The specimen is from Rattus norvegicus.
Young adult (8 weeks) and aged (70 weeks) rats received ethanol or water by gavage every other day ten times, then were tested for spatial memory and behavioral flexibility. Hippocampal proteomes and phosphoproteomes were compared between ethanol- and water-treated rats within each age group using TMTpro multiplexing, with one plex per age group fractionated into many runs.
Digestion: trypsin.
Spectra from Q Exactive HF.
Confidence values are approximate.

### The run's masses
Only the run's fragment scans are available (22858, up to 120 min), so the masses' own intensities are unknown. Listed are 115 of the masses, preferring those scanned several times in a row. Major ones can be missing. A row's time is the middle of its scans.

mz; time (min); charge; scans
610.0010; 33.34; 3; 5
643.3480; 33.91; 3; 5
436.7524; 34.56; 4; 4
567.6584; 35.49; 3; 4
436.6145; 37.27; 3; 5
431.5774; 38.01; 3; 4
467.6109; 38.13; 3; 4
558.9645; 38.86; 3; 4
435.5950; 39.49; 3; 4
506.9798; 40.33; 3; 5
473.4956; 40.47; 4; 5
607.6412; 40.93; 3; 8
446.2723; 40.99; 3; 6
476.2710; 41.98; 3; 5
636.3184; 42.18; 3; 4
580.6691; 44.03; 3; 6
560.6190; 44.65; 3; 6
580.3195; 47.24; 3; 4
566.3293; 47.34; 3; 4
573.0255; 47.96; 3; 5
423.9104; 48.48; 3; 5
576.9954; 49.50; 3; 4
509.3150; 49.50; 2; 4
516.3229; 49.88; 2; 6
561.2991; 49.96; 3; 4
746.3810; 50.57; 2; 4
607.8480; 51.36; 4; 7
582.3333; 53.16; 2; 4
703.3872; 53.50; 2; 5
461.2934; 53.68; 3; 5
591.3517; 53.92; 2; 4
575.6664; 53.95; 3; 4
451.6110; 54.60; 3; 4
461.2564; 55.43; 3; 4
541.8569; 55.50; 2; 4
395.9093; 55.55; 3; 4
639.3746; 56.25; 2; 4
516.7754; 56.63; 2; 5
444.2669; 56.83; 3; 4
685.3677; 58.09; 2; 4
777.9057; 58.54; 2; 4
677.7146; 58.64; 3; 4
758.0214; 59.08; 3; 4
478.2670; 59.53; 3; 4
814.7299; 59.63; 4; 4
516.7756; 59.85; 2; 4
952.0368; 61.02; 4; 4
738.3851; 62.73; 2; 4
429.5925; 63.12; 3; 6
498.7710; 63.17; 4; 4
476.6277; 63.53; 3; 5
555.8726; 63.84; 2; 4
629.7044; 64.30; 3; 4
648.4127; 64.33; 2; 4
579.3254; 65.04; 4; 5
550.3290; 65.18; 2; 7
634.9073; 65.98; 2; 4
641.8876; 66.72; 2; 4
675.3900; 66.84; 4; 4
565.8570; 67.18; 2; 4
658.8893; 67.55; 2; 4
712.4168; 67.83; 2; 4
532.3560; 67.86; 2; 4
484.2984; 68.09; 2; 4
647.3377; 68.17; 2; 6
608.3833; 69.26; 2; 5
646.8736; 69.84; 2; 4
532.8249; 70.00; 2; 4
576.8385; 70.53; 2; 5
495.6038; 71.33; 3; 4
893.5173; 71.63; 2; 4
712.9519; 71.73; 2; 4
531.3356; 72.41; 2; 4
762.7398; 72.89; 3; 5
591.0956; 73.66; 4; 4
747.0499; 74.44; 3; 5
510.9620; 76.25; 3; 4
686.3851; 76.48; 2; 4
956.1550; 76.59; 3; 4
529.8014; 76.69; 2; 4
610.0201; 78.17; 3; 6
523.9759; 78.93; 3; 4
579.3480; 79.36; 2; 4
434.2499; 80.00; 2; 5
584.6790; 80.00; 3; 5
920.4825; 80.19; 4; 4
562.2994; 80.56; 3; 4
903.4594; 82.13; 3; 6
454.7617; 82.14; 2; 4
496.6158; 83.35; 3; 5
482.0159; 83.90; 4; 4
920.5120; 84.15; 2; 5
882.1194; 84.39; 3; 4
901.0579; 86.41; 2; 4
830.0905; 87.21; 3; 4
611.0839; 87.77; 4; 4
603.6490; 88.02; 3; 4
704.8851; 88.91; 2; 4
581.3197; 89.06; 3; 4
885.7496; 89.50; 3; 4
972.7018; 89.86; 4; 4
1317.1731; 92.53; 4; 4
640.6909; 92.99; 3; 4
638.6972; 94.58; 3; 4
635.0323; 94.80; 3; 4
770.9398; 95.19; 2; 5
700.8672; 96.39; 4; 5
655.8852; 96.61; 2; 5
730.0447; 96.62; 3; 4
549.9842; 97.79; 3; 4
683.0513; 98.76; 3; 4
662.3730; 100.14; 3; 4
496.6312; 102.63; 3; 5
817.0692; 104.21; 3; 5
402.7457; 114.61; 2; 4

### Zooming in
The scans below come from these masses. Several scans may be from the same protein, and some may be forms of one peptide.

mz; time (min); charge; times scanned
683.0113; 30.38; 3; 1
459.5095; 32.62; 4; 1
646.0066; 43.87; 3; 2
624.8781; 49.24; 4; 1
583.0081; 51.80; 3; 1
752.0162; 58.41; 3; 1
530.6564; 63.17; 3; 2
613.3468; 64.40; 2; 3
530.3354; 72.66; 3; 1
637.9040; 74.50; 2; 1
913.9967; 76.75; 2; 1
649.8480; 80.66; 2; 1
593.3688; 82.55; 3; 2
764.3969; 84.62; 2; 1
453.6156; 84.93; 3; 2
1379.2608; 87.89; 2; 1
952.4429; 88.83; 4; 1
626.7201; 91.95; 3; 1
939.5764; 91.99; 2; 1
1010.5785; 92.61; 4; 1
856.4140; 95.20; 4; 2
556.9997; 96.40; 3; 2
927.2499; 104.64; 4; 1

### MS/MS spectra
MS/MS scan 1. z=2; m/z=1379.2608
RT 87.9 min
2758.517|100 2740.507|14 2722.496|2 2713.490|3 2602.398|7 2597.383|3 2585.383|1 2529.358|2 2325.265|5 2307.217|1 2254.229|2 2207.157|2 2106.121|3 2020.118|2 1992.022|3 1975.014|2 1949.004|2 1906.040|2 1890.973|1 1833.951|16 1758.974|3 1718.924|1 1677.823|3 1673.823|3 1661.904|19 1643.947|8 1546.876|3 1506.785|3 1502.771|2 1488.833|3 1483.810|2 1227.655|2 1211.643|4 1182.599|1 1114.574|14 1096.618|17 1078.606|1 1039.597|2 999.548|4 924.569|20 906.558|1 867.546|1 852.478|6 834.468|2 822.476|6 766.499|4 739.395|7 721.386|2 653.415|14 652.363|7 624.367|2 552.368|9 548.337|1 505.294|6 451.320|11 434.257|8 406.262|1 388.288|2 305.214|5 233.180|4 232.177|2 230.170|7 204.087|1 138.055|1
Ranking:
#1 [TMTpro]-EAFSLFDK[TMTpro]DGDGTITTK[TMTpro] (99%)
Assignments:
| m/z | ion |
|---|---|
| 451.320 | y1+ |
| 552.368 | y2+ |
| 653.415 | y3+ |
| 766.499 | y4+ |
| 867.546 | y5+ |
| 924.569 | y6+ |
| 1039.597 | y7+ |
| 1096.618 | y8+ |
| 1211.643 | y9+ |
| 1643.947 | y10+ |
| 822.476 | y10++ |
| 1758.974 | y11+ |
| 1906.040 | y12+ |
| 434.257 | b1+ |
| 505.294 | b2+ |
| 652.363 | b3+ |
| 739.395 | b4+ |
| 852.478 | b5+ |
| 999.548 | b6+ |
| 1114.574 | b7+ |
| 1546.876 | b8+ |
| 1661.904 | b9+ |
| 1718.924 | b10+ |
| 1833.951 | b11+ |
| 1890.973 | b12+ |
| 1992.022 | b13+ |
| 2307.217 | b16+ |
| 906.558 | y6-H2O+ |
| 1078.606 | y8-H2O+ |
| 721.386 | b4-H2O+ |
| 834.468 | b5-H2O+ |
| 406.262 | a1+ |
| 624.367 | a3+ |
| 548.337 | int DK[TMTpro] |
| 305.214 | cleaved tag |

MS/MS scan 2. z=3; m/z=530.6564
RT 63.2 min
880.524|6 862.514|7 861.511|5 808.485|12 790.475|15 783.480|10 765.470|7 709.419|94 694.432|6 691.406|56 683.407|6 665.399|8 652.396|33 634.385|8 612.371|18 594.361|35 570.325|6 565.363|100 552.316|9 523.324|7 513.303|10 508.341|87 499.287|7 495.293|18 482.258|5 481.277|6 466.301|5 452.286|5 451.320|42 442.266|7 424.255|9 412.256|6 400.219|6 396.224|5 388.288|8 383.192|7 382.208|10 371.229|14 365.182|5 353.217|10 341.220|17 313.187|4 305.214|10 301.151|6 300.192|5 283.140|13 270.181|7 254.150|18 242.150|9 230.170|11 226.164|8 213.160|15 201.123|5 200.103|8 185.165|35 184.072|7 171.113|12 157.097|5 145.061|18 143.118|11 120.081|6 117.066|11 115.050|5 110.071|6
Ranking:
#1 VLQATVVAVGSGGK[TMTpro] (99%)
Assignments:
| m/z | ion |
|---|---|
| 451.320 | y1+ |
| 226.164 | y1++ |
| 508.341 | y2+ |
| 565.363 | y3+ |
| 652.396 | y4+ |
| 709.419 | y5+ |
| 808.485 | y6+ |
| 213.160 | b2+ |
| 341.220 | b3+ |
| 412.256 | b4+ |
| 513.303 | b5+ |
| 612.371 | b6+ |
| 634.385 | y4-H2O+ |
| 691.406 | y5-H2O+ |
| 790.475 | y6-H2O+ |
| 861.511 | y7-H2O+ |
| 495.293 | b5-H2O+ |
| 594.361 | b6-H2O+ |
| 185.165 | a2+ |
| 115.050 | int GG |
| 117.066 | int GS-CO |
| 143.118 | int VA-CO |
| 145.061 | int GS |
| 157.097 | int VG |
| 171.113 | int VA |
| 200.103 | int QA |
| 201.123 | int TV |
| 242.150 | int LQ |
| 270.181 | int VVA |
| 283.140 | int QAT-H2O |
| 300.192 | int TVV |
| 301.151 | int QAT |
| 313.187 | int LQA |
| 371.229 | int ATVV |
| 400.219 | int QATV |
| 305.214 | cleaved tag |

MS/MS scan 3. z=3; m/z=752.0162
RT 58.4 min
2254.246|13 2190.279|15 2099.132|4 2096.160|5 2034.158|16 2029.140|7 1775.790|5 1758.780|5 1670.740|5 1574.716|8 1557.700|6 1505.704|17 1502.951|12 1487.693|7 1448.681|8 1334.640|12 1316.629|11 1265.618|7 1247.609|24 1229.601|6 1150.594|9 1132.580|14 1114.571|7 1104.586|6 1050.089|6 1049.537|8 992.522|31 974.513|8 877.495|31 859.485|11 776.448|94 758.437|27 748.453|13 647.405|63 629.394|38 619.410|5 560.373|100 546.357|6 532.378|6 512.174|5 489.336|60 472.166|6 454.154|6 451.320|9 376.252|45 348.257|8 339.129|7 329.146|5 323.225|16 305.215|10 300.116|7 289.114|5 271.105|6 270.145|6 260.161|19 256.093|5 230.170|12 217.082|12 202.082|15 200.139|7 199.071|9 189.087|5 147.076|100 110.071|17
Ranking:
#1 [TMTpro]-ALASETN[Ammonia-loss]GTDSNGSNSSNIQ (75%)
Assignments:
| m/z | ion |
|---|---|
| 147.076 | y1+ |
| 260.161 | y2+ |
| 376.252 | b1+ |
| 489.336 | b2+ |
| 560.373 | b3+ |
| 647.405 | b4+ |
| 776.448 | b5+ |
| 877.495 | b6+ |
| 974.513 | b7+ |
| 1132.580 | b9+ |
| 1247.609 | b10+ |
| 1334.640 | b11+ |
| 1448.681 | b12+ |
| 1505.704 | b13+ |
| 629.394 | b4-H2O+ |
| 758.437 | b5-H2O+ |
| 859.485 | b6-H2O+ |
| 1114.571 | b9-H2O+ |
| 1229.601 | b10-H2O+ |
| 1316.629 | b11-H2O+ |
| 1487.693 | b13-H2O+ |
| 1574.716 | b14-H2O+ |
| 1775.790 | b16-H2O+ |
| 348.257 | a1+ |
| 532.378 | a3+ |
| 619.410 | a4+ |
| 748.453 | a5+ |
| 1104.586 | a9+ |
| 189.087 | int SE-CO |
| 199.071 | int TN[Ammonia-loss] |
| 202.082 | int SN |
| 217.082 | int SE |
| 256.093 | int TN[Ammonia-loss]G |
| 271.105 | int SNS-H2O |
| 289.114 | int SNS |
| 305.215 | cleaved tag |

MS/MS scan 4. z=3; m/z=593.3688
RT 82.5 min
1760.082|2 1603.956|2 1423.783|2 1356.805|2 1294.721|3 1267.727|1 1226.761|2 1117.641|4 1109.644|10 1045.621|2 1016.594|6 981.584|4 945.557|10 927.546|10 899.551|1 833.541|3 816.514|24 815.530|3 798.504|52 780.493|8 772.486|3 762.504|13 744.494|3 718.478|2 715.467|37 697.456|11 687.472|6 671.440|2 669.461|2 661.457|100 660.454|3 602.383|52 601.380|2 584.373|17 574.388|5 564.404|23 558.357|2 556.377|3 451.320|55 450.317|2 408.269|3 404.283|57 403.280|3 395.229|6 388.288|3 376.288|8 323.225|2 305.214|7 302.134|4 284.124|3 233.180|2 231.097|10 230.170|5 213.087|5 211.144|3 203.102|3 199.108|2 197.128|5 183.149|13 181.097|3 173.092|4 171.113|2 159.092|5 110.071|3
Ranking:
#1 [TMTpro]-VPTITEATPIK[TMTpro] (99%)
Assignments:
| m/z | ion |
|---|---|
| 451.320 | y1+ |
| 564.404 | y2+ |
| 661.457 | y3+ |
| 762.504 | y4+ |
| 833.541 | y5+ |
| 404.283 | b1+ |
| 602.383 | b3+ |
| 715.467 | b4+ |
| 816.514 | b5+ |
| 945.557 | b6+ |
| 1016.594 | b7+ |
| 1117.641 | b8+ |
| 744.494 | y4-H2O+ |
| 815.530 | y5-H2O+ |
| 408.269 | y5-H2O++ |
| 1045.621 | y7-H2O+ |
| 1356.805 | y10-H2O+ |
| 584.373 | b3-H2O+ |
| 697.456 | b4-H2O+ |
| 798.504 | b5-H2O+ |
| 927.546 | b6-H2O+ |
| 376.288 | a1+ |
| 574.388 | a3+ |
| 687.472 | a4+ |
| 171.113 | int PT-CO |
| 173.092 | int AT |
| 181.097 | int PT-H2O |
| 183.149 | int PI-CO |
| 199.108 | int PT |
| 203.102 | int TE-CO |
| 211.144 | int PI |
| 213.087 | int TE-H2O |
| 231.097 | int TE |
| 284.124 | int TEA-H2O |
| 302.134 | int TEA |
| 305.214 | cleaved tag |

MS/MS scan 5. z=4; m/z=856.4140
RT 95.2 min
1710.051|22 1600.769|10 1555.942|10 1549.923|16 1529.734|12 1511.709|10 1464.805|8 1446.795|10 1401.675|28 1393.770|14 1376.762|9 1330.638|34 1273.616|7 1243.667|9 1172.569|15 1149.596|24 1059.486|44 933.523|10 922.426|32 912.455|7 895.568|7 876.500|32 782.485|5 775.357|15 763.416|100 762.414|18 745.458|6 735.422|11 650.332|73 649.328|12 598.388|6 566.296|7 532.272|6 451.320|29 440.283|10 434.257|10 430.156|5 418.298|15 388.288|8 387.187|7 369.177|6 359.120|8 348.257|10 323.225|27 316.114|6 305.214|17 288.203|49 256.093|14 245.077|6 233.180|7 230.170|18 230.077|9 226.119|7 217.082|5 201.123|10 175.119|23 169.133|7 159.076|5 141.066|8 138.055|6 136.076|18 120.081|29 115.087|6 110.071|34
Ranking:
#1 [TMTpro]-ESELLGTDLMNDEAAQAGTLHFNEEDLR (99%)
Assignments:
| m/z | ion |
|---|---|
| 175.119 | y1+ |
| 288.203 | y2+ |
| 532.272 | y4+ |
| 775.357 | y6+ |
| 922.426 | y7+ |
| 1059.486 | y8+ |
| 1172.569 | y9+ |
| 1273.616 | y10+ |
| 1330.638 | y11+ |
| 1401.675 | y12+ |
| 1529.734 | y13+ |
| 1600.769 | y14+ |
| 434.257 | b1+ |
| 650.332 | b3+ |
| 763.416 | b4+ |
| 876.500 | b5+ |
| 933.523 | b6+ |
| 1149.596 | b8+ |
| 735.422 | a4+ |
| 141.066 | int GT-H2O |
| 159.076 | int GT |
| 217.082 | int SE |
| 230.077 | int ND |
| 245.077 | int DE |
| 316.114 | int DEA |
| 359.120 | int NDE |
| 387.187 | int LGTD |
| 430.156 | int NDEA |
| 110.071 | Imm-H |
| 120.081 | Imm-F |
| 305.214 | cleaved tag |

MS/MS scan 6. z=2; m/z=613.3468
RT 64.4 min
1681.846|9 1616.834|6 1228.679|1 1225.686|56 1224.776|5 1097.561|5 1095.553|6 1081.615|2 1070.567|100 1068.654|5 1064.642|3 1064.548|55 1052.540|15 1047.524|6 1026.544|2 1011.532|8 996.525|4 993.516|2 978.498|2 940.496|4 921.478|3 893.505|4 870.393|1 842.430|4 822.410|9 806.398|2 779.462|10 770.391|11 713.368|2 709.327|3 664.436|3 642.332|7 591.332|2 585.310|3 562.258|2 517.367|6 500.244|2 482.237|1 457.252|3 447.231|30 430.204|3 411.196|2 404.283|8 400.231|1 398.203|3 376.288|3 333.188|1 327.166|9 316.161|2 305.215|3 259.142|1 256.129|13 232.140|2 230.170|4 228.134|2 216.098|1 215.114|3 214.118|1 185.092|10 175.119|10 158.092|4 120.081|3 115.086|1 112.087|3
Ranking:
#1 [TMTpro]-VLFDNTGR (99%)
Assignments:
| m/z | ion |
|---|---|
| 175.119 | y1+ |
| 232.140 | y2+ |
| 333.188 | y3+ |
| 447.231 | y4+ |
| 562.258 | y5+ |
| 709.327 | y6+ |
| 822.410 | y7+ |
| 404.283 | b1+ |
| 517.367 | b2+ |
| 664.436 | b3+ |
| 779.462 | b4+ |
| 893.505 | b5+ |
| 158.092 | y1-NH3+ |
| 215.114 | y2-NH3+ |
| 316.161 | y3-NH3+ |
| 430.204 | y4-NH3+ |
| 376.288 | a1+ |
| 1225.686 | p+ |
| 112.087 | Imm-R-NH3 |
| 120.081 | Imm-F |
| 305.215 | cleaved tag |

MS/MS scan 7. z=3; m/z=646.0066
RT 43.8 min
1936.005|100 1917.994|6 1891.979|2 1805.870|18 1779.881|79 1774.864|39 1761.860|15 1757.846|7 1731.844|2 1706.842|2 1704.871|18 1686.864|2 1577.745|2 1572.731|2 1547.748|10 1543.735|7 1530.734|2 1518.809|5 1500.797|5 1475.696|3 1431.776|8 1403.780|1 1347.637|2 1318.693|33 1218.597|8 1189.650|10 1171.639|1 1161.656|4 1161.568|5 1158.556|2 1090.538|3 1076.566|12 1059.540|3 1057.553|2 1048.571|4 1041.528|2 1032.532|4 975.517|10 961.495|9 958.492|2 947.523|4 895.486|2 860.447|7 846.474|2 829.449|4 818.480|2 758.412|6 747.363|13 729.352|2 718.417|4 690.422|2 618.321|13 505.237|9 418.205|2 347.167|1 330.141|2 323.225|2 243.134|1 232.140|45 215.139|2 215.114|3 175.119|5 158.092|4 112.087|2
Ranking:
#1 [TMTpro]-RQEGAETLELSADGR (99%)
Assignments:
| m/z | ion |
|---|---|
| 175.119 | y1+ |
| 232.140 | y2+ |
| 347.167 | y3+ |
| 418.205 | y4+ |
| 505.237 | y5+ |
| 618.321 | y6+ |
| 747.363 | y7+ |
| 860.447 | y8+ |
| 961.495 | y9+ |
| 1090.538 | y10+ |
| 1161.568 | y11+ |
| 1218.597 | y12+ |
| 1347.637 | y13+ |
| 1475.696 | y14+ |
| 718.417 | b3+ |
| 846.474 | b5+ |
| 975.517 | b6+ |
| 1076.566 | b7+ |
| 1189.650 | b8+ |
| 1318.693 | b9+ |
| 1431.776 | b10+ |
| 1518.809 | b11+ |
| 1704.871 | b13+ |
| 158.092 | y1-NH3+ |
| 215.114 | y2-NH3+ |
| 330.141 | y3-NH3+ |
| 729.352 | y7-H2O+ |
| 758.412 | b4-NH3+ |
| 829.449 | b5-NH3+ |
| 958.492 | b6-NH3+ |
| 1059.540 | b7-NH3+ |
| 1171.639 | b8-H2O+ |
| 1500.797 | b11-H2O+ |
| 1686.864 | b13-H2O+ |
| 690.422 | a3+ |
| 818.480 | a5+ |
| 947.523 | a6+ |
| 1048.571 | a7+ |
| 1161.656 | a8+ |
| 1403.780 | a10+ |
| 1936.005 | p+ |
| 215.139 | int TL |
| 243.134 | int LE |
| 112.087 | Imm-R-NH3 |

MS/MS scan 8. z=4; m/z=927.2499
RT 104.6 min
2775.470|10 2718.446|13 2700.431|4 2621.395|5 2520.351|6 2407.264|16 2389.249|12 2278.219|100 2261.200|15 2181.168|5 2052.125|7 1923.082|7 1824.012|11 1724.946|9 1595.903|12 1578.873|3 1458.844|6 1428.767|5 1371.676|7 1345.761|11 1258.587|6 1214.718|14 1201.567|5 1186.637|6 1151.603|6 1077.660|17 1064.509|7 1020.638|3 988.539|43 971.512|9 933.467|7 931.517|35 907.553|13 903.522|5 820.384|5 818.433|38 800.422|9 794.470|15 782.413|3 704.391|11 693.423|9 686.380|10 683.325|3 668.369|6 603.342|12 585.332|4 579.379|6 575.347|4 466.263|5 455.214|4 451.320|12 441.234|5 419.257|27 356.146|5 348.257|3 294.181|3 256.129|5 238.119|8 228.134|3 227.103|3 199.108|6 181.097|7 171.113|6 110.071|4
Ranking:
#1 [TMTpro]-NPSTNLGPTLEPEEVVEHLMHGILTNQK[TMTpro] (99%)
Assignments:
| m/z | ion |
|---|---|
| 451.320 | y1+ |
| 579.379 | y2+ |
| 693.423 | y3+ |
| 794.470 | y4+ |
| 907.553 | y5+ |
| 1020.638 | y6+ |
| 1077.660 | y7+ |
| 1214.718 | y8+ |
| 1345.761 | y9+ |
| 1458.844 | y10+ |
| 1595.903 | y11+ |
| 1724.946 | y12+ |
| 1824.012 | y13+ |
| 1923.082 | y14+ |
| 2052.125 | y15+ |
| 2181.168 | y16+ |
| 2278.219 | y17+ |
| 2407.264 | y18+ |
| 2520.351 | y19+ |
| 2621.395 | y20+ |
| 2718.446 | y21+ |
| 2775.470 | y22+ |
| 419.257 | b1+ |
| 603.342 | b3+ |
| 704.391 | b4+ |
| 818.433 | b5+ |
| 931.517 | b6+ |
| 988.539 | b7+ |
| 1186.637 | b9+ |
| 1428.767 | b11+ |
| 971.512 | b24+++ |
| 1578.873 | y11-NH3+ |
| 2261.200 | y17-NH3+ |
| 2389.249 | y18-H2O+ |
| 2700.431 | y21-H2O+ |
| 585.332 | b3-H2O+ |
| 686.380 | b4-H2O+ |
| 800.422 | b5-H2O+ |
| 575.347 | a3+ |
| 903.522 | a6+ |
| 171.113 | int LG |
| 181.097 | int PT-H2O |
| 199.108 | int PT |
| 227.103 | int EP |
| 228.134 | int NL |
| 238.119 | int GPT-H2O |
| 256.129 | int GPT |
| 356.146 | int EPE |
| 441.234 | int PTLE |
| 455.214 | int PEEV |
| 683.325 | int PEEVVE |
| 110.071 | Imm-H |

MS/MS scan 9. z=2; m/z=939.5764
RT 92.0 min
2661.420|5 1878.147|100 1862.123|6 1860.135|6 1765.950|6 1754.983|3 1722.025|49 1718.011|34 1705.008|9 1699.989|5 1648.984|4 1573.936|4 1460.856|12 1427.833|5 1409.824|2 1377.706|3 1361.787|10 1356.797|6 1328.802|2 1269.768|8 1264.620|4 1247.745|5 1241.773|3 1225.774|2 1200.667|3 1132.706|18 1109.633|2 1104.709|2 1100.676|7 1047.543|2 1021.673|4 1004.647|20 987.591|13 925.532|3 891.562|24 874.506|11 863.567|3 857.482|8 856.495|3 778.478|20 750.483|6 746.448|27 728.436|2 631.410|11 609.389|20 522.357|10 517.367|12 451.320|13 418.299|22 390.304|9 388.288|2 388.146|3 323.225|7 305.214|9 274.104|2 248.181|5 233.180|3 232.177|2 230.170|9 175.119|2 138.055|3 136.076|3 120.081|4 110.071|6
Ranking:
#1 [TMTpro]-IVNFLLQHSAK[TMTpro] (99%)
Assignments:
| m/z | ion |
|---|---|
| 451.320 | y1+ |
| 522.357 | y2+ |
| 609.389 | y3+ |
| 746.448 | y4+ |
| 874.506 | y5+ |
| 987.591 | y6+ |
| 1100.676 | y7+ |
| 1247.745 | y8+ |
| 1361.787 | y9+ |
| 1460.856 | y10+ |
| 418.299 | b1+ |
| 517.367 | b2+ |
| 631.410 | b3+ |
| 778.478 | b4+ |
| 891.562 | b5+ |
| 1004.647 | b6+ |
| 1132.706 | b7+ |
| 1269.768 | b8+ |
| 1356.797 | b9+ |
| 1427.833 | b10+ |
| 728.436 | y4-H2O+ |
| 856.495 | y5-H2O+ |
| 857.482 | y5-NH3+ |
| 1409.824 | b10-H2O+ |
| 390.304 | a1+ |
| 750.483 | a4+ |
| 863.567 | a5+ |
| 1104.709 | a7+ |
| 1241.773 | a8+ |
| 1328.802 | a9+ |
| 1878.147 | p+ |
| 110.071 | Imm-H |
| 120.081 | Imm-F |
| 305.214 | cleaved tag |

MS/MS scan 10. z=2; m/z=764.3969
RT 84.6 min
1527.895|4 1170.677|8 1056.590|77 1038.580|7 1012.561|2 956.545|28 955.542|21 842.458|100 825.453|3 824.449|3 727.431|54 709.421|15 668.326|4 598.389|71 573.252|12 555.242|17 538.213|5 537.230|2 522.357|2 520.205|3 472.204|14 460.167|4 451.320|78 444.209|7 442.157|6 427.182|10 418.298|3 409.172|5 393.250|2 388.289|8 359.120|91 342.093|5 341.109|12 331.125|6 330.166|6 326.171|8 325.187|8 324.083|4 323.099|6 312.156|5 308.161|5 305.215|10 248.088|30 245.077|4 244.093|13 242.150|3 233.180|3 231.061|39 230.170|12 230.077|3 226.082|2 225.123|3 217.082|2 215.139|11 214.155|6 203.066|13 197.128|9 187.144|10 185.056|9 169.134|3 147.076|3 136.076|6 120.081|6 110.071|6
Ranking:
#1 DDQITLDEFK[TMTpro] (99%)
Assignments:
| m/z | ion |
|---|---|
| 451.320 | y1+ |
| 598.389 | y2+ |
| 727.431 | y3+ |
| 842.458 | y4+ |
| 955.542 | y5+ |
| 1056.590 | y6+ |
| 231.061 | b2+ |
| 359.120 | b3+ |
| 472.204 | b4+ |
| 573.252 | b5+ |
| 709.421 | y3-H2O+ |
| 824.449 | y4-H2O+ |
| 1038.580 | y6-H2O+ |
| 341.109 | b3-H2O+ |
| 342.093 | b3-NH3+ |
| 555.242 | b5-H2O+ |
| 668.326 | b6-H2O+ |
| 203.066 | a2+ |
| 331.125 | a3+ |
| 444.209 | a4+ |
| 187.144 | int IT-CO |
| 197.128 | int IT-H2O |
| 214.155 | int QI-CO |
| 215.139 | int IT |
| 217.082 | int DE-CO |
| 242.150 | int QI |
| 244.093 | int DQ |
| 245.077 | int DE |
| 312.156 | int TLD-H2O |
| 330.166 | int TLD |
| 120.081 | Imm-F |
| 305.215 | cleaved tag |

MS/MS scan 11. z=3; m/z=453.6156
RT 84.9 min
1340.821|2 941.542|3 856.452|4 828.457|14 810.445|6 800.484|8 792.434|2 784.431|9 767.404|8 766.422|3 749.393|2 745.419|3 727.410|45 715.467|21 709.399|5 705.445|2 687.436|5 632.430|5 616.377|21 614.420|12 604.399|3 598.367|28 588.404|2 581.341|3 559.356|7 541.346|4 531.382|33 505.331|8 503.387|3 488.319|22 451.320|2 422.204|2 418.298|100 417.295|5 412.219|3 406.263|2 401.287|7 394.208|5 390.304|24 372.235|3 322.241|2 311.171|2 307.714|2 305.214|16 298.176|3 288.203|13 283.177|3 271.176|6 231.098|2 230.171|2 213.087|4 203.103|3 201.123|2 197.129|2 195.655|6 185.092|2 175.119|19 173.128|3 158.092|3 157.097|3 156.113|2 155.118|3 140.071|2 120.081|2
Ranking:
#1 [TMTpro]-IITE[Dehydrated]GASILR (60%)
#2 [TMTpro]-IIT[Dehydrated]EGASILR (30%)
The fragments leave the site open.
Assignments (best match):
| m/z | ion |
|---|---|
| 175.119 | y1+ |
| 288.203 | y2+ |
| 401.287 | y3+ |
| 488.319 | y4+ |
| 559.356 | y5+ |
| 616.377 | y6+ |
| 727.410 | y7+ |
| 828.457 | y8+ |
| 941.542 | y9+ |
| 418.298 | b1+ |
| 531.382 | b2+ |
| 632.430 | b3+ |
| 800.484 | b5+ |
| 158.092 | y1-NH3+ |
| 271.176 | y2-NH3+ |
| 541.346 | y5-H2O+ |
| 598.367 | y6-H2O+ |
| 709.399 | y7-H2O+ |
| 810.445 | y8-H2O+ |
| 614.420 | b3-H2O+ |
| 390.304 | a1+ |
| 503.387 | a2+ |
| 173.128 | int SI-CO |
| 185.092 | int TE[Dehydrated]-CO |
| 201.123 | int SI |
| 213.087 | int TE[Dehydrated] |
| 305.214 | cleaved tag |

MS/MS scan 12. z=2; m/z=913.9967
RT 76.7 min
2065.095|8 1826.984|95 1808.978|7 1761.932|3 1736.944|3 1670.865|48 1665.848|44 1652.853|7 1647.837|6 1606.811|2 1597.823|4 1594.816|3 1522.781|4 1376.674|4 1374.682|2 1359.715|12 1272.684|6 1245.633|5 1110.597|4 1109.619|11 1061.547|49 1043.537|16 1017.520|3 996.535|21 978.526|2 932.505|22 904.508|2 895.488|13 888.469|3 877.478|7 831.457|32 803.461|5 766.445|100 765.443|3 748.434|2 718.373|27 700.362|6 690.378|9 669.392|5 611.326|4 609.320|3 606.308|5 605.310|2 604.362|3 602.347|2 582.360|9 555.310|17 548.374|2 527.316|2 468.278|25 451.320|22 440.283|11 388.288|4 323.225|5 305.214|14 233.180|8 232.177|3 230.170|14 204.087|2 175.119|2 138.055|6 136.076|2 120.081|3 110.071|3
Ranking:
#1 [TMTpro]-YSYLTEPSMK[TMTpro] (99%)
Assignments:
| m/z | ion |
|---|---|
| 451.320 | y1+ |
| 582.360 | y2+ |
| 669.392 | y3+ |
| 766.445 | y4+ |
| 895.488 | y5+ |
| 996.535 | y6+ |
| 1109.619 | y7+ |
| 1272.684 | y8+ |
| 1359.715 | y9+ |
| 468.278 | b1+ |
| 555.310 | b2+ |
| 718.373 | b3+ |
| 831.457 | b4+ |
| 932.505 | b5+ |
| 1061.547 | b6+ |
| 1245.633 | b8+ |
| 1376.674 | b9+ |
| 748.434 | y4-H2O+ |
| 877.478 | y5-H2O+ |
| 978.526 | y6-H2O+ |
| 700.362 | b3-H2O+ |
| 1043.537 | b6-H2O+ |
| 440.283 | a1+ |
| 527.316 | a2+ |
| 690.378 | a3+ |
| 803.461 | a4+ |
| 904.508 | a5+ |
| 1826.984 | p+ |
| 136.076 | Imm-Y |
| 305.214 | cleaved tag |

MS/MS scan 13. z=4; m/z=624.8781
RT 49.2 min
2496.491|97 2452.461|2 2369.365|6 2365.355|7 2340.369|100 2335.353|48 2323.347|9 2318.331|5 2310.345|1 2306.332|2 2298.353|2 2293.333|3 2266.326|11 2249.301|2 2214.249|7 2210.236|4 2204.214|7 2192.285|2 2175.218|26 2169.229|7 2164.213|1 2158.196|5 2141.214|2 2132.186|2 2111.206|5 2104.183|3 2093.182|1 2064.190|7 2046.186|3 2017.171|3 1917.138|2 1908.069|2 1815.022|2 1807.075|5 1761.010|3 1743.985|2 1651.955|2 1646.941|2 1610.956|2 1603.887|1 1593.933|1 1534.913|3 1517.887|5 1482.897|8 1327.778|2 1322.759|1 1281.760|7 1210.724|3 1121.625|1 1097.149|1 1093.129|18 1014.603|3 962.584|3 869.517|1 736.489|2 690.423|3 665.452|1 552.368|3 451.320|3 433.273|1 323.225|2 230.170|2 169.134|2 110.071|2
Ranking:
#1 [TMTpro]-QTRPVQPVAPRPEALTK[TMTpro] (90%)
Assignments:
| m/z | ion |
|---|---|
| 451.320 | y1+ |
| 552.368 | y2+ |
| 665.452 | y3+ |
| 736.489 | y4+ |
| 962.584 | y6+ |
| 1482.897 | y11+ |
| 1610.956 | y12+ |
| 1807.075 | y14+ |
| 433.273 | b1+ |
| 690.423 | b3+ |
| 1014.603 | b6+ |
| 1210.724 | b8+ |
| 1281.760 | b9+ |
| 1534.913 | b11+ |
| 1761.010 | b13+ |
| 2046.186 | b16+ |
| 1593.933 | y12-NH3+ |
| 869.517 | b5-NH3+ |
| 1517.887 | b11-NH3+ |
| 1743.985 | b13-NH3+ |
| 1815.022 | b14-NH3+ |
| 2496.491 | p+ |

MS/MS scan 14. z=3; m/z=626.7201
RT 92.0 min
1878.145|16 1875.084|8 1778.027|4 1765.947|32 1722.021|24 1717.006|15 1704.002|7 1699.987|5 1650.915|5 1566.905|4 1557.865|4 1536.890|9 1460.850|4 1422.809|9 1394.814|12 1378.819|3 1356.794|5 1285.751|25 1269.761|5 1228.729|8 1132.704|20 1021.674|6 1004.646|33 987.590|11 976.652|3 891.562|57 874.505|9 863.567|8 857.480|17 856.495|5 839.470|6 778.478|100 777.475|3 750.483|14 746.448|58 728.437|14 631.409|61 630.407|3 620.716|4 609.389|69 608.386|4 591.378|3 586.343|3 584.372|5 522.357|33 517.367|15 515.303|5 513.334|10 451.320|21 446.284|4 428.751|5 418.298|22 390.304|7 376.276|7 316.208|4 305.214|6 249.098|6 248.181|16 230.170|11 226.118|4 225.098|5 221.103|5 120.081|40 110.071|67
Same neutral mass as scan 9, at another charge and at about the same time. The peaks in common include that scan's b9+, y1+, y2+, y3+, y4+, y5+, y6+ and y10+.
Ranking:
#1 [TMTpro]-IVNFLLQHSAK[TMTpro] (99%)
Assignments:
| m/z | ion |
|---|---|
| 451.320 | y1+ |
| 522.357 | y2+ |
| 609.389 | y3+ |
| 746.448 | y4+ |
| 874.505 | y5+ |
| 987.590 | y6+ |
| 1460.850 | y10+ |
| 418.298 | b1+ |
| 517.367 | b2+ |
| 631.409 | b3+ |
| 778.478 | b4+ |
| 891.562 | b5+ |
| 1004.646 | b6+ |
| 1132.704 | b7+ |
| 1269.761 | b8+ |
| 1356.794 | b9+ |
| 591.378 | y3-H2O+ |
| 728.437 | y4-H2O+ |
| 856.495 | y5-H2O+ |
| 857.480 | y5-NH3+ |
| 428.751 | y5-H2O++ |
| 390.304 | a1+ |
| 750.483 | a4+ |
| 863.567 | a5+ |
| 976.652 | a6+ |
| 620.716 | p-H2O+++ |
| 1878.145 | p+ |
| 225.098 | int HS |
| 110.071 | Imm-H |
| 120.081 | Imm-F |
| 305.214 | cleaved tag |

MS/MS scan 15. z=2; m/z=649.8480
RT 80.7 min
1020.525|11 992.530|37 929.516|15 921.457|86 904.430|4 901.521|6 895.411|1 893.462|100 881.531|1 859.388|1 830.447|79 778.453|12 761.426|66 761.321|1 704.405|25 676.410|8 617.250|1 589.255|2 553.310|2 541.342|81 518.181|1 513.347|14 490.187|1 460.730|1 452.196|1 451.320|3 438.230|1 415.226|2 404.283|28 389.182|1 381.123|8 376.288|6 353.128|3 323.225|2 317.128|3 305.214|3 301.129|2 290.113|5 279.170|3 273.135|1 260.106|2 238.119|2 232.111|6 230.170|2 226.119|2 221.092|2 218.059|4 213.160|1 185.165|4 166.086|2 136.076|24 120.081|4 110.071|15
Ranking:
#1 [TMTpro]-VHYGC[Carbamidomethyl]VIF (99%)
Assignments:
| m/z | ion |
|---|---|
| 166.086 | y1+ |
| 279.170 | y2+ |
| 895.411 | y7+ |
| 404.283 | b1+ |
| 541.342 | b2+ |
| 704.405 | b3+ |
| 761.426 | b4+ |
| 921.457 | b5+ |
| 1020.525 | b6+ |
| 376.288 | a1+ |
| 513.347 | a2+ |
| 676.410 | a3+ |
| 893.462 | a5+ |
| 992.530 | a6+ |
| 185.165 | int VI-CO |
| 213.160 | int VI |
| 218.059 | int GC[Carbamidomethyl] |
| 221.092 | int YG |
| 232.111 | int C[Carbamidomethyl]V-CO |
| 260.106 | int C[Carbamidomethyl]V |
| 273.135 | int HY-CO |
| 301.129 | int HY |
| 317.128 | int GC[Carbamidomethyl]V |
| 381.123 | int YGC[Carbamidomethyl] |
| 518.181 | int HYGC[Carbamidomethyl] |
| 110.071 | Imm-H |
| 120.081 | Imm-F |
| 136.076 | Imm-Y |
| 305.214 | cleaved tag |

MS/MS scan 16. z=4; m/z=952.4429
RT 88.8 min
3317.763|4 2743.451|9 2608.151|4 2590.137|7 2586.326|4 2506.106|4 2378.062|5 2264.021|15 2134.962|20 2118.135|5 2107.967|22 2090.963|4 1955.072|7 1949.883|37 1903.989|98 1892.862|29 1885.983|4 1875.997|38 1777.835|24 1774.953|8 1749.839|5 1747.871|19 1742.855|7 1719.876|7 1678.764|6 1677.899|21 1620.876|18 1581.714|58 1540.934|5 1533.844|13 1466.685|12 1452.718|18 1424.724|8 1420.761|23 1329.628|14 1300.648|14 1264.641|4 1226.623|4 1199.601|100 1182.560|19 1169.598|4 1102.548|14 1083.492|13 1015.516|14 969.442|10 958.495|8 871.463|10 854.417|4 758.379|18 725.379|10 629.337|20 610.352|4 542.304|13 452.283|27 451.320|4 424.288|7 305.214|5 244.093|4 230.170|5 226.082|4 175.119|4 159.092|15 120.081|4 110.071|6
Ranking:
#1 [TMTpro]-SFADEN[Deamidated]NVFHDPVDGWQNETPSGSLESPAQAR (95%)
Assignments:
| m/z | ion |
|---|---|
| 175.119 | y1+ |
| 542.304 | y5+ |
| 629.337 | y6+ |
| 758.379 | y7+ |
| 871.463 | y8+ |
| 958.495 | y9+ |
| 1015.516 | y10+ |
| 1102.548 | y11+ |
| 1199.601 | y12+ |
| 1300.648 | y13+ |
| 610.352 | b3+ |
| 725.379 | b4+ |
| 854.417 | b5+ |
| 969.442 | b6+ |
| 1083.492 | b7+ |
| 1182.560 | b8+ |
| 1329.628 | b9+ |
| 1466.685 | b10+ |
| 1581.714 | b11+ |
| 1678.764 | b12+ |
| 1777.835 | b13+ |
| 1892.862 | b14+ |
| 1949.883 | b15+ |
| 2264.021 | b17+ |
| 2378.062 | b18+ |
| 2608.151 | b20+ |
| 2590.137 | b20-H2O+ |
| 1749.839 | a13+ |
| 226.082 | int NE-H2O |
| 244.093 | int NE |
| 110.071 | Imm-H |
| 120.081 | Imm-F |
| 159.092 | Imm-W |
| 305.214 | cleaved tag |

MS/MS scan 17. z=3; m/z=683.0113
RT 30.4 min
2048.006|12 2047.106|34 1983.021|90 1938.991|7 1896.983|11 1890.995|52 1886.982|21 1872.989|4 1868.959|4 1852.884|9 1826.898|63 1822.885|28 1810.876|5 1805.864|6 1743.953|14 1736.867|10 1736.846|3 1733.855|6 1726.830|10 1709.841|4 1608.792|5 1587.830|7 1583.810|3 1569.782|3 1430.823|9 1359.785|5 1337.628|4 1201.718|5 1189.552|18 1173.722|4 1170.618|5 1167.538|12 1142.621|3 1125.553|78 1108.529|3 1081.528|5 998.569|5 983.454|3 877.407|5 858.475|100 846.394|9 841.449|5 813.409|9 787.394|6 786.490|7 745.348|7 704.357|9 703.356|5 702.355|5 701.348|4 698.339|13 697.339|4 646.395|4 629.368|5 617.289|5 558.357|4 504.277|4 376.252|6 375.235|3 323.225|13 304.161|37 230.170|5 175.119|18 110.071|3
Ranking:
#1 [TMTpro]-ANRPDPNTPM[Oxidation]EETVR (98%)
Assignments:
| m/z | ion |
|---|---|
| 175.119 | y1+ |
| 375.235 | y3+ |
| 504.277 | y4+ |
| 877.407 | y7+ |
| 1189.552 | y10+ |
| 376.252 | b1+ |
| 646.395 | b3+ |
| 858.475 | b5+ |
| 1170.618 | b8+ |
| 813.409 | y7-CH4SO+ |
| 1125.553 | y10-CH4SO+ |
| 1337.628 | y12-CH4SO+ |
| 629.368 | b3-NH3+ |
| 841.449 | b5-NH3+ |
| 1608.792 | b12-CH4SO+ |
| 1709.841 | b13-CH4SO+ |
| 1142.621 | a8+ |

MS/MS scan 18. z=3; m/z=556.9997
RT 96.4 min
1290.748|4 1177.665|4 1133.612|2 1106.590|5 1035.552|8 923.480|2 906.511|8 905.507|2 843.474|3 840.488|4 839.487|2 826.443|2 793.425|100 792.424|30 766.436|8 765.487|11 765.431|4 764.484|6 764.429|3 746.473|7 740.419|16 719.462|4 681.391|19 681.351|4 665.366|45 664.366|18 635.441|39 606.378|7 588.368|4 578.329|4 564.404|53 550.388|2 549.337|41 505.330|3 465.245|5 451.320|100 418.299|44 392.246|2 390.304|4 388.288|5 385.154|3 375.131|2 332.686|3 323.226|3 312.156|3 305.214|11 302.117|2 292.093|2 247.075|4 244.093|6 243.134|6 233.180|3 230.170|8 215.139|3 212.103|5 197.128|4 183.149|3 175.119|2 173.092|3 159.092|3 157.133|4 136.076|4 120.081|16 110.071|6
Ranking:
#1 [TMTpro]-LMDQLEALK[TMTpro] (99%)
Assignments:
| m/z | ion |
|---|---|
| 451.320 | y1+ |
| 564.404 | y2+ |
| 635.441 | y3+ |
| 764.484 | y4+ |
| 418.299 | b1+ |
| 549.337 | b2+ |
| 664.366 | b3+ |
| 792.424 | b4+ |
| 905.507 | b5+ |
| 746.473 | y4-H2O+ |
| 390.304 | a1+ |
| 764.429 | a4+ |
| 215.139 | int LE-CO |
| 243.134 | int LE |
| 244.093 | int DQ |
| 247.075 | int MD |
| 375.131 | int MDQ |
| 305.214 | cleaved tag |

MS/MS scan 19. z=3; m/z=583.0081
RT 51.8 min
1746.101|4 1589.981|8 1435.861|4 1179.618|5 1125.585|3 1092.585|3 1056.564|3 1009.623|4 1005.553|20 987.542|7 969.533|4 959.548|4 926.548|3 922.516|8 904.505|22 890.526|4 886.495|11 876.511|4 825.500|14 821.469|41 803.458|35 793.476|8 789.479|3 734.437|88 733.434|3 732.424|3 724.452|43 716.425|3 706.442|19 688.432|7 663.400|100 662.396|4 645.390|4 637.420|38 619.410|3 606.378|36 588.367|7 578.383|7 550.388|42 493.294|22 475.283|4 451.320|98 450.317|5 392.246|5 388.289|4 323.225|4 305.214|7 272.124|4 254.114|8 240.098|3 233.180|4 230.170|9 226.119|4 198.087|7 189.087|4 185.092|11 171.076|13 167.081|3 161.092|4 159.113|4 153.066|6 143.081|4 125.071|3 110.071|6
Ranking:
#1 [TMTpro]-STLGASTTSSVK[TMTpro] (99%)
Assignments:
| m/z | ion |
|---|---|
| 451.320 | y1+ |
| 550.388 | y2+ |
| 637.420 | y3+ |
| 724.452 | y4+ |
| 825.500 | y5+ |
| 926.548 | y6+ |
| 392.246 | b1+ |
| 493.294 | b2+ |
| 606.378 | b3+ |
| 663.400 | b4+ |
| 734.437 | b5+ |
| 821.469 | b6+ |
| 922.516 | b7+ |
| 619.410 | y3-H2O+ |
| 706.442 | y4-H2O+ |
| 475.283 | b2-H2O+ |
| 588.367 | b3-H2O+ |
| 645.390 | b4-H2O+ |
| 716.425 | b5-H2O+ |
| 803.458 | b6-H2O+ |
| 904.505 | b7-H2O+ |
| 1005.553 | b8-H2O+ |
| 1092.585 | b9-H2O+ |
| 1179.618 | b10-H2O+ |
| 578.383 | a3+ |
| 793.476 | a6+ |
| 161.092 | int ST-CO |
| 171.076 | int ST-H2O |
| 189.087 | int ST |
| 305.214 | cleaved tag |

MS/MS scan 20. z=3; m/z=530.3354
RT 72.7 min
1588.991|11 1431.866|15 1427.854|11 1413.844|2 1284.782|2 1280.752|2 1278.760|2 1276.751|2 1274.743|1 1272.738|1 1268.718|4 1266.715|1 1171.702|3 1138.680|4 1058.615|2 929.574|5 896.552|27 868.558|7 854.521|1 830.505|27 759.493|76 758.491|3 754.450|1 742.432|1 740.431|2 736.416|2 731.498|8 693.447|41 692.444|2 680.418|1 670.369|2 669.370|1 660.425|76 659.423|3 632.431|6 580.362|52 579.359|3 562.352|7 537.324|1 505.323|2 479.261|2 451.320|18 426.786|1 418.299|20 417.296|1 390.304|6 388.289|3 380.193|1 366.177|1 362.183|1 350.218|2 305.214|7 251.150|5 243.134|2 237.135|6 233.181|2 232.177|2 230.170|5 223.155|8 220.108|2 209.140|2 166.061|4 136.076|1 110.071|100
Ranking:
#1 [TMTpro]-IIEVHIEK[TMTpro] (99%)
Assignments:
| m/z | ion |
|---|---|
| 451.320 | y1+ |
| 580.362 | y2+ |
| 693.447 | y3+ |
| 830.505 | y4+ |
| 929.574 | y5+ |
| 1058.615 | y6+ |
| 1171.702 | y7+ |
| 418.299 | b1+ |
| 660.425 | b3+ |
| 759.493 | b4+ |
| 896.552 | b5+ |
| 505.323 | b6++ |
| 1138.680 | b7+ |
| 562.352 | y2-H2O+ |
| 390.304 | a1+ |
| 632.431 | a3+ |
| 731.498 | a4+ |
| 868.558 | a5+ |
| 1588.991 | p+ |
| 209.140 | int VH-CO |
| 223.155 | int HI-CO |
| 237.135 | int VH |
| 243.134 | int IE |
| 251.150 | int HI |
| 350.218 | int VHI |
| 362.183 | int HIE-H2O |
| 366.177 | int EVH |
| 380.193 | int HIE |
| 479.261 | int IEVH |
| 110.071 | Imm-H |
| 305.214 | cleaved tag |

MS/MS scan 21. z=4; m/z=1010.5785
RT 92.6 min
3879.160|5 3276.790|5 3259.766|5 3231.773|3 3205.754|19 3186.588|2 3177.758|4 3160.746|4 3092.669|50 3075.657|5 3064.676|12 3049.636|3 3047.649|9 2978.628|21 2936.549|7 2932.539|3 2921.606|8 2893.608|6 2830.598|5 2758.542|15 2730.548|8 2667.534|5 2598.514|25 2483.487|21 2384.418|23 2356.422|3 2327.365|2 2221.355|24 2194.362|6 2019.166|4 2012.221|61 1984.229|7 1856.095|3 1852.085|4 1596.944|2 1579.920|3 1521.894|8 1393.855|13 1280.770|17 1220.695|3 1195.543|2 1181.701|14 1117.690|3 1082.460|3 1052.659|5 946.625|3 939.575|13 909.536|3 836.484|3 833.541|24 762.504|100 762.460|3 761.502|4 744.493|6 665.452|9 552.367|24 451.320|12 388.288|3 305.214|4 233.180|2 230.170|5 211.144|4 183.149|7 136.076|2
Ranking:
#1 [TMTpro]-SK[TMTpro]DIEVLEGK[TMTpro]PIYVDC[Carbamidomethyl]YGNLAPLTK[TMTpro] (98%)
Assignments:
| m/z | ion |
|---|---|
| 451.320 | y1+ |
| 552.367 | y2+ |
| 665.452 | y3+ |
| 762.504 | y4+ |
| 833.541 | y5+ |
| 946.625 | y6+ |
| 1117.690 | y8+ |
| 939.575 | b3+ |
| 1052.659 | b4+ |
| 1181.701 | b5+ |
| 1280.770 | b6+ |
| 1393.855 | b7+ |
| 1579.920 | b9+ |
| 2012.221 | b10+ |
| 744.493 | y4-H2O+ |
| 3075.657 | b19-H2O+ |
| 3259.766 | b21-H2O+ |
| 1984.229 | a10+ |
| 183.149 | int PI-CO |
| 211.144 | int PI |
| 136.076 | Imm-Y |
| 305.214 | cleaved tag |

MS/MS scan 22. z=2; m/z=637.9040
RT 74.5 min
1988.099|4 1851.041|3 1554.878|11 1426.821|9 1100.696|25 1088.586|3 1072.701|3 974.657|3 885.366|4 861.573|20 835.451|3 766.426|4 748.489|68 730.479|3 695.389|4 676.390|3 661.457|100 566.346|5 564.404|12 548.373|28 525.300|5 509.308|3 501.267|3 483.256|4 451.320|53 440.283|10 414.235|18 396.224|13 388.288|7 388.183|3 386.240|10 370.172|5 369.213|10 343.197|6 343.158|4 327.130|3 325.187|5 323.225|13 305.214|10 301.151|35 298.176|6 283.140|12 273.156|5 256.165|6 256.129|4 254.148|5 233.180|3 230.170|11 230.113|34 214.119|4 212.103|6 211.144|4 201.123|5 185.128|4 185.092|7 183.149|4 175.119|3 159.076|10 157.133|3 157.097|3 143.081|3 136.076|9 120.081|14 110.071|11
Ranking:
#1 SAAALLSPIK[TMTpro] (99%)
Assignments:
| m/z | ion |
|---|---|
| 451.320 | y1+ |
| 564.404 | y2+ |
| 661.457 | y3+ |
| 748.489 | y4+ |
| 861.573 | y5+ |
| 974.657 | y6+ |
| 159.076 | b2+ |
| 230.113 | b3+ |
| 301.151 | b4+ |
| 414.235 | b5+ |
| 730.479 | y4-H2O+ |
| 212.103 | b3-H2O+ |
| 283.140 | b4-H2O+ |
| 396.224 | b5-H2O+ |
| 509.308 | b6-H2O+ |
| 273.156 | a4+ |
| 386.240 | a5+ |
| 143.081 | int AA |
| 157.097 | int SP-CO |
| 157.133 | int AL-CO |
| 183.149 | int PI-CO |
| 185.092 | int SP |
| 185.128 | int AL |
| 201.123 | int LS |
| 211.144 | int PI |
| 214.119 | int AAA |
| 256.165 | int AAL |
| 298.176 | int LSP |
| 305.214 | cleaved tag |

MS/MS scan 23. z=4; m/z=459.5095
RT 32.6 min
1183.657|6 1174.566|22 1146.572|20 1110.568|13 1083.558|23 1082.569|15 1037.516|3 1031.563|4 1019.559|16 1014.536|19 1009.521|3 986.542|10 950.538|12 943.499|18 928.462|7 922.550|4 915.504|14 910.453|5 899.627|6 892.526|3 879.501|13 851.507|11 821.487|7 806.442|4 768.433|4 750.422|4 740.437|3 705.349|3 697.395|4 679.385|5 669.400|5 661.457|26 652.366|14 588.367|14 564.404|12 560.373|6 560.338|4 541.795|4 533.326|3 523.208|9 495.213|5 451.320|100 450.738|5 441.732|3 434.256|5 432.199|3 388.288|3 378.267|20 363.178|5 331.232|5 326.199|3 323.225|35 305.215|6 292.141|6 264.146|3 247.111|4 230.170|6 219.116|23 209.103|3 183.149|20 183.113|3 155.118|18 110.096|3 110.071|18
Ranking:
#1 [TMTpro]-M[Oxidation]VTPGHAC[Carbamidomethyl]PIK[TMTpro] (99%)
Assignments:
| m/z | ion |
|---|---|
| 451.320 | y1+ |
| 564.404 | y2+ |
| 661.457 | y3+ |
| 331.232 | y3++ |
| 821.487 | y4+ |
| 892.526 | y5+ |
| 1183.657 | y8+ |
| 652.366 | b3+ |
| 806.442 | b5+ |
| 943.499 | b6+ |
| 1014.536 | b7+ |
| 1174.566 | b8+ |
| 588.367 | b3-CH4SO+ |
| 879.501 | b6-CH4SO+ |
| 950.538 | b7-CH4SO+ |
| 1110.568 | b8-CH4SO+ |
| 915.504 | a6+ |
| 986.542 | a7+ |
| 1146.572 | a8+ |
| 292.141 | int PGH |
| 363.178 | int PGHA |
| 523.208 | int PGHAC[Carbamidomethyl] |
| 110.071 | Imm-H |
| 305.215 | cleaved tag |

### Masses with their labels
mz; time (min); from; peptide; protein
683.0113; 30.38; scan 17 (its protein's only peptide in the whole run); [TMTpro]-ANRPDPNTPM[Oxidation]EETVR; Kcnab2 (rests on one peptide)
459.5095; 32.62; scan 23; [TMTpro]-M[Oxidation]VTPGHAC[Carbamidomethyl]PIK[TMTpro]; Aldoc
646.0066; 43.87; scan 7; [TMTpro]-RQEGAETLELSADGR; Slc17a7
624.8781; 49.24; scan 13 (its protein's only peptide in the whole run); [TMTpro]-QTRPVQPVAPRPEALTK[TMTpro]; Mcf2l (rests on one peptide)
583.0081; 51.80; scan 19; [TMTpro]-STLGASTTSSVK[TMTpro]; Ank3
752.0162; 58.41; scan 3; [TMTpro]-ALASETN[Ammonia-loss]GTDSNGSNSSNIQ (uncertain); Ppp3ca, if the peptide is right
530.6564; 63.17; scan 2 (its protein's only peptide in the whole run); VLQATVVAVGSGGK[TMTpro]; Hspe1 (rests on one peptide)
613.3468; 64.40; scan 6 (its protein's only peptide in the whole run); [TMTpro]-VLFDNTGR; Ap1m1 (rests on one peptide)
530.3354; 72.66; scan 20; [TMTpro]-IIEVHIEK[TMTpro]; Ank3
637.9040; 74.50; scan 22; SAAALLSPIK[TMTpro]; Ank3
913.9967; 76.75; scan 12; [TMTpro]-YSYLTEPSMK[TMTpro]; Ank3
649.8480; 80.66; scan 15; [TMTpro]-VHYGC[Carbamidomethyl]VIF; Slc17a7 (or a close relative)
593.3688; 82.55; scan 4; [TMTpro]-VPTITEATPIK[TMTpro]; Ank3
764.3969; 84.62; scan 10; DDQITLDEFK[TMTpro]; Vsnl1
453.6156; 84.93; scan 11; [TMTpro]-IITE[Dehydrated]GASILR (site uncertain); Ppp3ca
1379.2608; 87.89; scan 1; [TMTpro]-EAFSLFDK[TMTpro]DGDGTITTK[TMTpro]; Calm1
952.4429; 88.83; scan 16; [TMTpro]-SFADEN[Deamidated]NVFHDPVDGWQNETPSGSLESPAQAR; Ank3
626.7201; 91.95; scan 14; [TMTpro]-IVNFLLQHSAK[TMTpro]; Ank3
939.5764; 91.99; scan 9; [TMTpro]-IVNFLLQHSAK[TMTpro]; Ank3
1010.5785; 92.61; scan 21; [TMTpro]-SK[TMTpro]DIEVLEGK[TMTpro]PIYVDC[Carbamidomethyl]YGNLAPLTK[TMTpro]; Ank3
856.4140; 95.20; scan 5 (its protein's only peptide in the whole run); [TMTpro]-ESELLGTDLMNDEAAQAGTLHFNEEDLR; Pdyn (rests on one peptide)
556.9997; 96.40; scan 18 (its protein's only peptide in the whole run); [TMTpro]-LMDQLEALK[TMTpro]; Vta1 (rests on one peptide)
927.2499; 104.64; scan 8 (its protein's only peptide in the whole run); [TMTpro]-NPSTNLGPTLEPEEVVEHLMHGILTNQK[TMTpro]; Hsd17b11 (rests on one peptide)

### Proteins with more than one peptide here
- Scans 4, 9, 12, 14, 16, 19, 20, 21 and 22: 8 peptides of Ankyrin-3 (Ank3, O70511). These scans cover residues 753-763, 1362-1386, 1468-1477, 1550-1561, 1601-1611, 1848-1857, 2320-2327 and 2431-2462 of its 2622 residues.
- Scans 7 and 15: 2 peptides of Vesicular glutamate transporter 1 (Slc17a7, Q62634). These scans cover residues 26-40 and 167-174 of its 560 residues. 1 of the peptides could also come from a close relative.